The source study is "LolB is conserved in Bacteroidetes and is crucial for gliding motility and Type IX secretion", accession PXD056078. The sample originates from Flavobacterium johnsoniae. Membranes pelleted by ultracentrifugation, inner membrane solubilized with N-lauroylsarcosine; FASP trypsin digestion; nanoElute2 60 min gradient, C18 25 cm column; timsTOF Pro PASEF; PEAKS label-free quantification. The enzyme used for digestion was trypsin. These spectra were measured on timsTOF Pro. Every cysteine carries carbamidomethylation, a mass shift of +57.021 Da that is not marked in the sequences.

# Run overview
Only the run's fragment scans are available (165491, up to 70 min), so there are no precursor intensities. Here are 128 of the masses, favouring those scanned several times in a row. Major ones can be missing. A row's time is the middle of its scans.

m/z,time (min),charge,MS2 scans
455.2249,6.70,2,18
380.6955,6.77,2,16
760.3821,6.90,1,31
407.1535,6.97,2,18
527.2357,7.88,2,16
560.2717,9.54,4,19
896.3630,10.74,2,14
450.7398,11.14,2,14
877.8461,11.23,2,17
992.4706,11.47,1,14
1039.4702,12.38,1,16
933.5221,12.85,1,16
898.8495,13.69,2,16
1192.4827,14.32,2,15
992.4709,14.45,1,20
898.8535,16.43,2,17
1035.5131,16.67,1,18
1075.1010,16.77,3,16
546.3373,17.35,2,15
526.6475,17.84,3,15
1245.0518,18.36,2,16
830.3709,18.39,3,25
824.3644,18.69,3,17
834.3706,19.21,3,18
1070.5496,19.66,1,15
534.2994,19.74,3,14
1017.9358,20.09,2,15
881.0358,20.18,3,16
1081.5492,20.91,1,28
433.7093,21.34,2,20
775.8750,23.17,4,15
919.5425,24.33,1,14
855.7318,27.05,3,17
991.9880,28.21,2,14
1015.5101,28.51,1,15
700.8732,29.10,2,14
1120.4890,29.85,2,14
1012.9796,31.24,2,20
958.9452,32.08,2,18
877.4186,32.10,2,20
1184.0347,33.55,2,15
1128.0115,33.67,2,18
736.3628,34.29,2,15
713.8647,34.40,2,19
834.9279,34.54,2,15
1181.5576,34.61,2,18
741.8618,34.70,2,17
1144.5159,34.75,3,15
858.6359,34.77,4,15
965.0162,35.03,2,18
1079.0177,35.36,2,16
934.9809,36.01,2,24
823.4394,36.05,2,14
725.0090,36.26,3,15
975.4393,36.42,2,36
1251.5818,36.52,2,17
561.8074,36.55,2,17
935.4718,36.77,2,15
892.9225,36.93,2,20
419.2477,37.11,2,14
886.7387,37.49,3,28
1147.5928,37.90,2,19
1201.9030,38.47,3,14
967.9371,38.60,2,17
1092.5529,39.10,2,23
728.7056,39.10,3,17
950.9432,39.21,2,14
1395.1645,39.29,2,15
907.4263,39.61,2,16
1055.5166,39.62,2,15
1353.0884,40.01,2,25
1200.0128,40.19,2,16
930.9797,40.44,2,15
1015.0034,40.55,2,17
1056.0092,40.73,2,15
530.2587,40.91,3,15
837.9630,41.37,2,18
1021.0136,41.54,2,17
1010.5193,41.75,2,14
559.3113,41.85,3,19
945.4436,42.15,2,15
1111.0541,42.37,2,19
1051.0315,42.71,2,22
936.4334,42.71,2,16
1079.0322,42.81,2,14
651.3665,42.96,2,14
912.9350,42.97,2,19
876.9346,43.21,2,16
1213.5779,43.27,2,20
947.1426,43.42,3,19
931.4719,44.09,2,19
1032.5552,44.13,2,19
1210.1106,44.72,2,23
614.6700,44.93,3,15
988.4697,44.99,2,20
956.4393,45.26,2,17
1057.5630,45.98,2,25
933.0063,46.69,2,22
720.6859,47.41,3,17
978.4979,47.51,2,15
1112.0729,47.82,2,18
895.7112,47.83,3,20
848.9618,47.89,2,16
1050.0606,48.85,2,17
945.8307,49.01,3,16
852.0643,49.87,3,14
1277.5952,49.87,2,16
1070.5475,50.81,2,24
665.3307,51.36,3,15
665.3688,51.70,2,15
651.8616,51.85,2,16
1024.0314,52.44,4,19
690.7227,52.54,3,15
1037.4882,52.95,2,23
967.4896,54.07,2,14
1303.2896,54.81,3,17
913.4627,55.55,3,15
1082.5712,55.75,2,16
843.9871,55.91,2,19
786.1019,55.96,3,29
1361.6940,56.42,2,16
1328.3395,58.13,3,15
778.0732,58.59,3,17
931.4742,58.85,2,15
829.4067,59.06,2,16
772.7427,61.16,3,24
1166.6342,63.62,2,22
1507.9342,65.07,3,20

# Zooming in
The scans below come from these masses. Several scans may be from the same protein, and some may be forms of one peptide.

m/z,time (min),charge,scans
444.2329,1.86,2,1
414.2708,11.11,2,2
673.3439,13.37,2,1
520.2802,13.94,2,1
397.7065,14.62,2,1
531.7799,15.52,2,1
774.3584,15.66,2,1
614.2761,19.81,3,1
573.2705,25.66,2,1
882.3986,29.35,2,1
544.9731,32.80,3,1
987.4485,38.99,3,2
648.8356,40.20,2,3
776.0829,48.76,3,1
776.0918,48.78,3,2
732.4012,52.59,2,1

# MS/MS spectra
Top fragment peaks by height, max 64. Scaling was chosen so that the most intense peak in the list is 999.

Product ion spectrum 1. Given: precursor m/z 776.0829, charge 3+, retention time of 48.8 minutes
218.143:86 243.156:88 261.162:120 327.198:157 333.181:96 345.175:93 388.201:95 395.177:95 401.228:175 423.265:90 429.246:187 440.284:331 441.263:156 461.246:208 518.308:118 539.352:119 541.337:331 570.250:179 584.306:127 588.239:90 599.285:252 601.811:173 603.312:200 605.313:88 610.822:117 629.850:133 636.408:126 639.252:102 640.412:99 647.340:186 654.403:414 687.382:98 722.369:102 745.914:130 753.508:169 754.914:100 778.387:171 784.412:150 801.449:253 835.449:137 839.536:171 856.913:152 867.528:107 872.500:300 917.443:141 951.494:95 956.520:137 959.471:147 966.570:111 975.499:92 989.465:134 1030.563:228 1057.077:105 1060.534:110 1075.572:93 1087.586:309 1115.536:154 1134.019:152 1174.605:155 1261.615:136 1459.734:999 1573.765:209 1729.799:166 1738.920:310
Annotation: 333.181 -> y3+ | 801.449 -> y7+ | 401.228 -> y7++ | 872.500 -> y8+ | 1030.563 -> y10+ | 1087.586 -> y11+ | 1174.605 -> y12+ | 1261.615 -> y13+ | 1459.734 -> y15+ | 1573.765 -> y16+ | 541.337 -> b5+ | 867.528 -> b8+ | 784.412 -> y7-NH3+ | 956.520 -> y9-NH3+ | 778.387 -> y16-H2O++ | 636.408 -> b6-H2O+ | 839.536 -> a8+
Leading candidate: TIVINLVNPTSSGGTANLLQDAK
How sure: strong, 90%

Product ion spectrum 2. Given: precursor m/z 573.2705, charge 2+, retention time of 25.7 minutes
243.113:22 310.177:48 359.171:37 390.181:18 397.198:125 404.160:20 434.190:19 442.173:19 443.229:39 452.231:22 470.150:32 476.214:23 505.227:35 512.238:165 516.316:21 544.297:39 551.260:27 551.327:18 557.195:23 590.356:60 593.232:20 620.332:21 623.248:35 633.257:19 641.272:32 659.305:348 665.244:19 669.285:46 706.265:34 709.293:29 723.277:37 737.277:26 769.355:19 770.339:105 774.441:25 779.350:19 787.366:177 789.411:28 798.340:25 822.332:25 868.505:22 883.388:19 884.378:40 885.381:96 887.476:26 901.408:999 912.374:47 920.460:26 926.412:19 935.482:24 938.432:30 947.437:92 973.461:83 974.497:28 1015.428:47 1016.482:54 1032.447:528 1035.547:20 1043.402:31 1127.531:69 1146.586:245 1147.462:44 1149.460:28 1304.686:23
Annotation: 310.177 -> y2+ | 512.238 -> y4+ | 659.305 -> y5+ | 787.366 -> y6+ | 901.408 -> y7+ | 1032.447 -> y8+ | 769.355 -> y6-H2O+ | 770.339 -> y6-NH3+ | 884.378 -> y7-NH3+ | 1015.428 -> y8-NH3+ | 390.181 -> int(NQF)
Leading candidate: IMNQFDSYK
How sure: very strong, 99%

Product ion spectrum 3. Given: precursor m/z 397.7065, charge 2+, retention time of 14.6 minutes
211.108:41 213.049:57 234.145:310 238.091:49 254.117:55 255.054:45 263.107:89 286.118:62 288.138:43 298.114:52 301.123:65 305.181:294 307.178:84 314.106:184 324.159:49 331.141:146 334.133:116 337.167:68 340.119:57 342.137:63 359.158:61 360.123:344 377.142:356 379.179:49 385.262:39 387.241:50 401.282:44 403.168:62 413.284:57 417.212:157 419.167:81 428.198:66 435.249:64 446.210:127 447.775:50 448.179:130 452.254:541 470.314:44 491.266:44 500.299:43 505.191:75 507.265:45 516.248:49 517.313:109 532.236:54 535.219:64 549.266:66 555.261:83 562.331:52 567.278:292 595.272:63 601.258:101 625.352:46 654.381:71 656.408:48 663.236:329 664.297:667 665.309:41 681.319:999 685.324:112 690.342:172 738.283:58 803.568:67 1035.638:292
Annotation: 234.145 -> y2+ | 305.181 -> y3+ | 452.254 -> y4+ | 567.278 -> y5+ | 681.319 -> y6+ | 549.266 -> y5-H2O+ | 664.297 -> y6-NH3+ | 211.108 -> b2-NH3+
Leading candidate: LNDFASK
How sure: very strong, 99%

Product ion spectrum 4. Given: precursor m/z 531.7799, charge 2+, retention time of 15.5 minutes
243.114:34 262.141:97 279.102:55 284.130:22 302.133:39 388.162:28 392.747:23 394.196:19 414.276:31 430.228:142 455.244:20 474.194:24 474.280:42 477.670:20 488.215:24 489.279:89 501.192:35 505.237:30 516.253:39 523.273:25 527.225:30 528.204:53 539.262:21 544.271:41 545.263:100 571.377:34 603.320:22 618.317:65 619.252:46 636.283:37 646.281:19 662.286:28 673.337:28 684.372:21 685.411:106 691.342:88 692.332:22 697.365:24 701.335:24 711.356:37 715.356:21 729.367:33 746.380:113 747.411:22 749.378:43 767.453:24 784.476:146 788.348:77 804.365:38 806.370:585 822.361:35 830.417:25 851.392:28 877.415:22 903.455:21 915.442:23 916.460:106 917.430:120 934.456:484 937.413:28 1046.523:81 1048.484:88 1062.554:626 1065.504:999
Annotation: 414.276 -> y4+ | 685.411 -> y6+ | 784.476 -> y7+ | 392.747 -> y7++ | 474.280 -> y8++ | 279.102 -> b2+ | 916.460 -> b8+ | 767.453 -> y7-NH3+ | 523.273 -> parent-NH3++
Leading candidate: DYVDRPAVK
How sure: weak, 60%
Other candidates: something unlisted (weak, 40%)

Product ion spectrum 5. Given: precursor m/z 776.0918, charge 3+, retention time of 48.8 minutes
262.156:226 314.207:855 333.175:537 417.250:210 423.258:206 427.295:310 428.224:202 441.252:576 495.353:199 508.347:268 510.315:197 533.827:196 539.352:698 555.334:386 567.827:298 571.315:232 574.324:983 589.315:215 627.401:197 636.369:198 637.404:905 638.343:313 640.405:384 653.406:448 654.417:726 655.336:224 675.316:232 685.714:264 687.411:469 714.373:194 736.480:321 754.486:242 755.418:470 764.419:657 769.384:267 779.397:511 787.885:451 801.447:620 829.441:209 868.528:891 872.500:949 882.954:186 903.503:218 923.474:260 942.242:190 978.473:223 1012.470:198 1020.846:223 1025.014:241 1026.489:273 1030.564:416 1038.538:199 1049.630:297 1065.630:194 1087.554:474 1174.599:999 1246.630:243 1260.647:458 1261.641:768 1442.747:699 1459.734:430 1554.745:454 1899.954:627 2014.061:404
Same precursor as scan 1 and at about the same time. Shared peaks include scan 1's y3+, y7+, y8+, y10+, y12+, y13+ and y15+.
Annotation: 333.175 -> y3+ | 574.324 -> y5+ | 687.411 -> y6+ | 801.447 -> y7+ | 872.500 -> y8+ | 1030.564 -> y10+ | 1087.554 -> y11+ | 1174.599 -> y12+ | 1261.641 -> y13+ | 1459.734 -> y15+ | 1899.954 -> y19+ | 314.207 -> b3+ | 427.295 -> b4+ | 654.417 -> b6+ | 1065.630 -> b10+ | 428.224 -> y8-NH3++ | 637.404 -> b6-NH3+
Leading candidate: TIVINLVNPTSSGGTANLLQDAK
How sure: very strong, 99%

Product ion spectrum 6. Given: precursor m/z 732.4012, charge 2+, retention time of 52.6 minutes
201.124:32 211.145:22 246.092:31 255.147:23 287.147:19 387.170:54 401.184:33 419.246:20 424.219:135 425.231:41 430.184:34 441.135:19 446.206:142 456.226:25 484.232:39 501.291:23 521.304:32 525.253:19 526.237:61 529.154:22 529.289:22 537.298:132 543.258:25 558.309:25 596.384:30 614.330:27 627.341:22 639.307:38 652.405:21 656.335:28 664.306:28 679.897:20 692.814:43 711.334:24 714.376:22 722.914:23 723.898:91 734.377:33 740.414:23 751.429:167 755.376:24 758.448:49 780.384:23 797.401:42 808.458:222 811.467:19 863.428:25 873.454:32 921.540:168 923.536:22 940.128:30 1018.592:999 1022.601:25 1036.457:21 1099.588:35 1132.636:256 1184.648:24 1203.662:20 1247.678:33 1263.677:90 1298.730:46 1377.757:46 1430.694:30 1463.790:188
Annotation: 424.219 -> y4+ | 537.298 -> y5+ | 751.429 -> y7+ | 808.458 -> y8+ | 921.540 -> y9+ | 1018.592 -> y10+ | 1132.636 -> y11+ | 1263.677 -> y12+ | 201.124 -> b2+ | 446.206 -> b4+ | 543.258 -> b5+ | 656.335 -> b6+ | 1203.662 -> b11+ | 501.291 -> y10-NH3++ | 558.309 -> y11-NH3++ | 525.253 -> b5-H2O+ | 526.237 -> b5-NH3+ | 639.307 -> b6-NH3+ | 723.898 -> parent-NH3++ | 1463.790 -> parent+ | 211.145 -> int(PL) | 246.092 -> int(MN) | 456.226 -> int(IMNP)
Leading candidate: SIMNPLGTILYGGK
How sure: very strong, 99%

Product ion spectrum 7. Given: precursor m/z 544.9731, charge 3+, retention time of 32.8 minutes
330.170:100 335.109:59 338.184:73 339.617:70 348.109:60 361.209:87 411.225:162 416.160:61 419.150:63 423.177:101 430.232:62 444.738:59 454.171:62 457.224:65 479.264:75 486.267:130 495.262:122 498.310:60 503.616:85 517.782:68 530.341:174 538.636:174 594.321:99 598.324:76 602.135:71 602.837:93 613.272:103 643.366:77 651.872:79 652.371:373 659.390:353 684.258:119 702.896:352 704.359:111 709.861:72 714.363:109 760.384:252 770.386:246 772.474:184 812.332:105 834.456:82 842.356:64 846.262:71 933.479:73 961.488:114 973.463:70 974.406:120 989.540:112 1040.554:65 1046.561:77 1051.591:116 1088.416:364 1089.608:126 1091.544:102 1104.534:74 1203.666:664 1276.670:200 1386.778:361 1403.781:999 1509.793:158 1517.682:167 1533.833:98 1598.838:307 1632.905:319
Annotation: 530.341 -> y4+ | 659.390 -> y5+ | 772.474 -> y6+ | 517.782 -> y8++ | 1276.670 -> y10+ | 1533.833 -> y12+ | 714.363 -> b6+ | 1632.905 -> parent+
Leading candidate: VKEEIDFIENIRK
How sure: strong, 85%
Other candidates: something unlisted (very weak, 15%)
Likely also present: DLTVLTTKGAENLEK, charge 3, m/z 544.63; its peaks: 643.366 -> b6+ | 760.384 -> y7+ | 1203.666 -> y11+ | 1403.781 -> y13+

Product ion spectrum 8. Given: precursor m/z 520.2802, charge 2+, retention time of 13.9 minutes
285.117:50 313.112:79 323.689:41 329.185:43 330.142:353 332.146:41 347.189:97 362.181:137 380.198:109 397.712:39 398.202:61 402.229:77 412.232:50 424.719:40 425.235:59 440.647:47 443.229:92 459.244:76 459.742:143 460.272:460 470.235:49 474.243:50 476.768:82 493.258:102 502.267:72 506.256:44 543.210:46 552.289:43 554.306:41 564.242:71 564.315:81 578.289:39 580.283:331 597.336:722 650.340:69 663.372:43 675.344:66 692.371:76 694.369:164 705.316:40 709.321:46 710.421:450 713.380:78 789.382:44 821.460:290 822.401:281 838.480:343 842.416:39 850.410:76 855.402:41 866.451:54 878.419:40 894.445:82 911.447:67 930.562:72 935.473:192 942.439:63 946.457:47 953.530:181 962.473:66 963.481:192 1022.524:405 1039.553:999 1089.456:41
Annotation: 347.189 -> y3+ | 460.272 -> y4+ | 597.336 -> y5+ | 710.421 -> y6+ | 838.480 -> y7+ | 476.768 -> y8++ | 330.142 -> b3+ | 443.229 -> b4+ | 580.283 -> b5+ | 822.401 -> b7+ | 329.185 -> y3-H2O+ | 821.460 -> y7-NH3+ | 313.112 -> b3-NH3+ | 675.344 -> b6-H2O+ | 552.289 -> a5+ | 1039.553 -> parent+
Leading candidate: SNQIHIEAK
How sure: very strong, 99%

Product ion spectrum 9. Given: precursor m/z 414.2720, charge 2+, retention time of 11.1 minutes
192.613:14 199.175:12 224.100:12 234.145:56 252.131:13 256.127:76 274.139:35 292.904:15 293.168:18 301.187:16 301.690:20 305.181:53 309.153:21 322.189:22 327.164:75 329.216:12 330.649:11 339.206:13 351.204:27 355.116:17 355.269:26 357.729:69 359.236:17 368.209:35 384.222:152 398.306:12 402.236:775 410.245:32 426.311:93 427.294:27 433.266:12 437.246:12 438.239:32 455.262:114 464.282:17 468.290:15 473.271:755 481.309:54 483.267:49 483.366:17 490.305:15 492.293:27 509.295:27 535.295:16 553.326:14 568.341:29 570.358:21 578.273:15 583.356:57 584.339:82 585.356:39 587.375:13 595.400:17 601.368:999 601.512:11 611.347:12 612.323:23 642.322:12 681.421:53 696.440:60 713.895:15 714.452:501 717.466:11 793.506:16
Annotation: 234.145 -> y2+ | 305.181 -> y3+ | 402.236 -> y4+ | 473.271 -> y5+ | 601.368 -> y6+ | 301.187 -> y6++ | 714.452 -> y7+ | 357.729 -> y7++ | 355.269 -> b3+ | 426.311 -> b4+ | 681.421 -> b7+ | 384.222 -> y4-H2O+ | 192.613 -> y4-H2O++ | 455.262 -> y5-H2O+ | 583.356 -> y6-H2O+ | 584.339 -> y6-NH3+ | 696.440 -> y7-H2O+ | 256.127 -> int(PAS) | 327.164 -> int(APAS)
Leading candidate: ILKAPASK
How sure: very strong, 99%

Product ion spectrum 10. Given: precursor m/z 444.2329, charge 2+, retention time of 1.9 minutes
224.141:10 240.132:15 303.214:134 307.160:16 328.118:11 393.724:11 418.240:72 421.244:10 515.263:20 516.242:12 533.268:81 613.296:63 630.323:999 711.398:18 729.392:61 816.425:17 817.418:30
Annotation: 303.214 -> y2+ | 418.240 -> y3+ | 533.268 -> y4+ | 630.323 -> y5+ | 729.392 -> y6+ | 816.425 -> y7+ | 515.263 -> y4-H2O+ | 516.242 -> y4-NH3+ | 613.296 -> y5-NH3+ | 240.132 -> b3-H2O+
Leading candidate: ASVPDDKR
How sure: very strong, 99%

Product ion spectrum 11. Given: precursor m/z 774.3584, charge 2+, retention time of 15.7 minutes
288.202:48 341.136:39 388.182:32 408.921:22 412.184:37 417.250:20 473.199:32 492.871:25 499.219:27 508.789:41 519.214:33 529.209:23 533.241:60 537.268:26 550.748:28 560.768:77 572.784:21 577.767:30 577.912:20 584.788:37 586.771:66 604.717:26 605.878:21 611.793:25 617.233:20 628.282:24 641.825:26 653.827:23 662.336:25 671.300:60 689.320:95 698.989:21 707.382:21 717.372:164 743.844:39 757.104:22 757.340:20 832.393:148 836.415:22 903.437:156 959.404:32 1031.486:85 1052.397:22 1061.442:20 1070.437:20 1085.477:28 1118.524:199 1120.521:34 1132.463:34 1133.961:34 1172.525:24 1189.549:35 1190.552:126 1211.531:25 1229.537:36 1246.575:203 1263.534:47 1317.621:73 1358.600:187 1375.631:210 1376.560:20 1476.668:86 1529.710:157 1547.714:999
Annotation: 288.202 -> y2+ | 417.250 -> y3+ | 717.372 -> y5+ | 832.393 -> y6+ | 903.437 -> y7+ | 1031.486 -> y8+ | 1118.524 -> y9+ | 1189.549 -> y10+ | 1246.575 -> y11+ | 1375.631 -> y12+ | 1476.668 -> y13+ | 537.268 -> y4-NH3+ | 1172.525 -> y10-NH3+ | 586.771 -> y10-NH3++ | 1229.537 -> y11-NH3+ | 1358.600 -> y12-NH3+ | 412.184 -> b5-H2O+ | 499.219 -> b6-H2O+ | 1547.714 -> parent+
Leading candidate: ATEGASQADYHELR
How sure: very strong, 99%

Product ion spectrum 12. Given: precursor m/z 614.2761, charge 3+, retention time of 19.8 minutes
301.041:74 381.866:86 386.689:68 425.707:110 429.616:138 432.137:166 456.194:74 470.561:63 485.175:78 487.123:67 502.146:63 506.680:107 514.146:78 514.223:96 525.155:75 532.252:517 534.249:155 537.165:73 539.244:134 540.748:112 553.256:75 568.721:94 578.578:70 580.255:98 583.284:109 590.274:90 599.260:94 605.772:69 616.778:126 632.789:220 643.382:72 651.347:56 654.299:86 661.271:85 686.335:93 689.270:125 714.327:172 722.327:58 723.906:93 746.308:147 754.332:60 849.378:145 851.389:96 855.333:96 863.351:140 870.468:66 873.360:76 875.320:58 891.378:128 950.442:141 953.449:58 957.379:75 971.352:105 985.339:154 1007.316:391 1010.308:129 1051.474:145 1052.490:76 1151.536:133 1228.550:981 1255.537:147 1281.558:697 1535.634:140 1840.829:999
Annotation: 532.252 -> y4+ | 686.335 -> y6+ | 849.378 -> y7+ | 950.442 -> y8+ | 1051.474 -> y9+ | 1281.558 -> y11+ | 432.137 -> b4+ | 689.270 -> b6+ | 891.378 -> b8+ | 1535.634 -> b14+ | 632.789 -> y11-NH3++ | 754.332 -> y13-NH3++ | 873.360 -> b8-H2O+ | 661.271 -> a6+
Leading candidate: DSNDKETTTYT[-18.0106]APEMR
How sure: moderate, 80%
Other candidates: something unlisted (very weak, 20%)

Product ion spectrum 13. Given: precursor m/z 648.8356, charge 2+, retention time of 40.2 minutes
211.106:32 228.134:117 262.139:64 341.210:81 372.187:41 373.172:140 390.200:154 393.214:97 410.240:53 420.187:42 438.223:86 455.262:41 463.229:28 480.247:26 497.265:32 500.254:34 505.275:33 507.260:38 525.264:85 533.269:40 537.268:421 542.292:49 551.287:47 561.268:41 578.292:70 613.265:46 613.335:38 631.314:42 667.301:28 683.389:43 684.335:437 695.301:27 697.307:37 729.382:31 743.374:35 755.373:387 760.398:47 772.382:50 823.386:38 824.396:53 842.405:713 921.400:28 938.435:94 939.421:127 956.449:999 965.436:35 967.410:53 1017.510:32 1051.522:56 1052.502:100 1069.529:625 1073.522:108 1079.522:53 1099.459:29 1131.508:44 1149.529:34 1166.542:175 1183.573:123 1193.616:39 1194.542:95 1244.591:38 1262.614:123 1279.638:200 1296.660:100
Annotation: 262.139 -> y2+ | 390.200 -> y3+ | 537.268 -> y4+ | 684.335 -> y5+ | 755.373 -> y6+ | 842.405 -> y7+ | 956.449 -> y8+ | 1069.529 -> y9+ | 1183.573 -> y10+ | 228.134 -> b2+ | 455.262 -> b4+ | 542.292 -> b5+ | 613.335 -> b6+ | 760.398 -> b7+ | 372.187 -> y3-H2O+ | 373.172 -> y3-NH3+ | 824.396 -> y7-H2O+ | 938.435 -> y8-H2O+ | 939.421 -> y8-NH3+ | 1051.522 -> y9-H2O+ | 1052.502 -> y9-NH3+ | 1166.542 -> y10-NH3+ | 211.106 -> b2-NH3+ | 525.264 -> b5-NH3+ | 743.374 -> b7-NH3+ | 1017.510 -> b9-H2O+ | 1296.660 -> parent+ | 420.187 -> int(NSAF)
Leading candidate: LNLNSAFFQDK
How sure: very strong, 99%

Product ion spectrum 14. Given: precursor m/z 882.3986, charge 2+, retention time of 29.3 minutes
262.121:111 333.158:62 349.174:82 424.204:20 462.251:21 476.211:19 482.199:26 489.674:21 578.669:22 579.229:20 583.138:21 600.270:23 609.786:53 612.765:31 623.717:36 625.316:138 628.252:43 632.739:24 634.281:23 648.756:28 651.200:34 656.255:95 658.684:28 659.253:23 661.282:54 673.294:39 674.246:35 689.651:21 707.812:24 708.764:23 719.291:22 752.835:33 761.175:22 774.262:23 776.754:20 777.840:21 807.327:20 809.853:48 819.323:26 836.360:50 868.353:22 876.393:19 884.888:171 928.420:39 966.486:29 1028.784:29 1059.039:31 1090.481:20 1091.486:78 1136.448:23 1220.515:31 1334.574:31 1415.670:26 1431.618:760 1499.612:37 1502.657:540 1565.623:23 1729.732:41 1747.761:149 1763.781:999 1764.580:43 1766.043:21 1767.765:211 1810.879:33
Annotation: 349.174 -> y3+ | 462.251 -> y4+ | 625.316 -> y5+ | 928.420 -> y8+ | 1091.486 -> y9+ | 1220.515 -> y10+ | 1334.574 -> y11+ | 1431.618 -> y12+ | 262.121 -> b2+ | 333.158 -> b3+ | 673.294 -> b6+ | 836.360 -> b7+ | 1502.657 -> b13+ | 707.812 -> y12-NH3++ | 656.255 -> b6-NH3+ | 819.323 -> b7-NH3+ | 1763.781 -> parent+
Leading candidate: FNAPNEYSSEYISDK
How sure: very strong, 99%

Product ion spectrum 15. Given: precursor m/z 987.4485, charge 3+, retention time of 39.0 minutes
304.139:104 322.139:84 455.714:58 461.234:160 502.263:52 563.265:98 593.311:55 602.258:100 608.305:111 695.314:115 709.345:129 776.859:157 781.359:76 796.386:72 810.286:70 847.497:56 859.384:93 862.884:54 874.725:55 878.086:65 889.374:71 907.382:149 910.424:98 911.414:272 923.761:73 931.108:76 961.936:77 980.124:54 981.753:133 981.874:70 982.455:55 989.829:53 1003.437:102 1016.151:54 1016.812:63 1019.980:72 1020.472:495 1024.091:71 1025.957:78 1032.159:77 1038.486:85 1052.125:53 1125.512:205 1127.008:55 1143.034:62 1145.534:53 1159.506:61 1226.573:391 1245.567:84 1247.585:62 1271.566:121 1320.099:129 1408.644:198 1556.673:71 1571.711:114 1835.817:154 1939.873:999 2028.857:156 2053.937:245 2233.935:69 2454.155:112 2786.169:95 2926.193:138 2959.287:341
Annotation: 461.234 -> y4+ | 608.305 -> y5+ | 709.345 -> y6+ | 796.386 -> y7+ | 910.424 -> y8+ | 455.714 -> y8++ | 1038.486 -> y9+ | 1125.512 -> y10+ | 563.265 -> y10++ | 1226.573 -> y11+ | 695.314 -> y12++ | 776.859 -> y13++ | 2053.937 -> y17+ | 1271.566 -> y22++ | 1320.099 -> y23++ | 322.139 -> b3+ | 907.382 -> b9+ | 1020.472 -> b10+ | 1245.567 -> b12+ | 1408.644 -> b13+ | 1571.711 -> b14+ | 1835.817 -> b16+ | 961.936 -> y16-H2O++ | 602.258 -> b6-H2O+ | 889.374 -> b9-H2O+ | 1003.437 -> b10-NH3+ | 2233.935 -> b20-H2O+ | 981.753 -> parent-NH3+++ | 502.263 -> int(LPQY)
Leading candidate: SSFPSNGTELPQYYYTSQNSTFDQAK
How sure: very strong, 99%

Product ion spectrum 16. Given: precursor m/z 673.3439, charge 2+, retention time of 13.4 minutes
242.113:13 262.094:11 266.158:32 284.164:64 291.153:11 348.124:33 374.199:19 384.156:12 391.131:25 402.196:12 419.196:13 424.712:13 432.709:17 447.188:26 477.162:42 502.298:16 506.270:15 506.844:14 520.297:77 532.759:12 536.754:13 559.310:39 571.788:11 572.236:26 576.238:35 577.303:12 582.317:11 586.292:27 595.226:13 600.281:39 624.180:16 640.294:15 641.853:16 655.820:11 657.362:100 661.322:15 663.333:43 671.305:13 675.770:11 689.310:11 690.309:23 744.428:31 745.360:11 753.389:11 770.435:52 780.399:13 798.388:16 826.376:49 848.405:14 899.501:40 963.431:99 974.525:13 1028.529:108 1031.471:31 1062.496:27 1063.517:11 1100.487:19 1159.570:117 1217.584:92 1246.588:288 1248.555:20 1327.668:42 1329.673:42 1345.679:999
Annotation: 520.297 -> y4+ | 657.362 -> y5+ | 770.435 -> y6+ | 899.501 -> y7+ | 1028.529 -> y8+ | 1159.570 -> y9+ | 1246.588 -> y10+ | 447.188 -> b4+ | 576.238 -> b5+ | 689.310 -> b6+ | 826.376 -> b7+ | 963.431 -> b8+ | 1062.496 -> b9+ | 600.281 -> b10++ | 266.158 -> y2-H2O+ | 671.305 -> b6-H2O+ | 419.196 -> a4+ | 661.322 -> a6+ | 348.124 -> int(SME) | 477.162 -> int(SMEE)
Leading candidate: VSMEEIHHVHK
How sure: very strong, 99%

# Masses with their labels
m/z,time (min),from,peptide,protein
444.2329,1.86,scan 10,ASVPDDKR,Hypothetical lipoprotein (A5FLQ8)
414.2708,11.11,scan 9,ILKAPASK,Hypothetical lipoprotein (A5FLQ8)
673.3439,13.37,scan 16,VSMEEIHHVHK,dapB
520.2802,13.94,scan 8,SNQIHIEAK,dapB
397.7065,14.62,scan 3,LNDFASK,Hypothetical lipoprotein (A5FLQ8)
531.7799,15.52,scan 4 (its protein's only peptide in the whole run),DYVDRPAVK (uncertain),"Haloacid dehalogenase (A0A1M5JP34), if the peptide is right (rests on one peptide)"
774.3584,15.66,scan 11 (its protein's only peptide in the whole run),ATEGASQADYHELR,Oxidoreductase (A0A1J7BNF3) (rests on one peptide)
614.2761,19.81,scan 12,DSNDKETTTYT[-18.0106]APEMR (uncertain),"Hypothetical lipoprotein (A5FLQ8), if the peptide is right"
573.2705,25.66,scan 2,IMNQFDSYK,dapB
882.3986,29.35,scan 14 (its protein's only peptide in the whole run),FNAPNEYSSEYISDK,DinB superfamily protein (A0A1M5T697) (rests on one peptide)
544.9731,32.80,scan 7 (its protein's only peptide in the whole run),VKEEIDFIENIRK,Hypothetical lipoprotein (A5FH13) (rests on one peptide)
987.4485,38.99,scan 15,SSFPSNGTELPQYYYTSQNSTFDQAK,Hypothetical lipoprotein (A5FLQ8)
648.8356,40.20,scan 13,LNLNSAFFQDK,Hypothetical lipoprotein (A5FLQ8)
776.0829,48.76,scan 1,TIVINLVNPTSSGGTANLLQDAK,Hypothetical lipoprotein (A5FLQ8)
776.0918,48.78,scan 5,TIVINLVNPTSSGGTANLLQDAK,Hypothetical lipoprotein (A5FLQ8)
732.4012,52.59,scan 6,SIMNPLGTILYGGK,Hypothetical lipoprotein (A5FLQ8)

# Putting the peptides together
- Scans 1, 3, 5, 6, 9, 10, 13 and 15: 7 peptides of Hypothetical lipoprotein (Fjoh_0823, A5FLQ8). These scans cover residues 152-177, 224-242, 302-324, 360-366 and 506-527 of its 538 residues. Scan 12 may belong here too.
- Scans 2, 8 and 16: 3 peptides of 4-hydroxy-tetrahydrodipicolinate reductase (dapB, A0A1M5KRT2). These scans cover residues 116-135 and 166-174 of its 233 residues.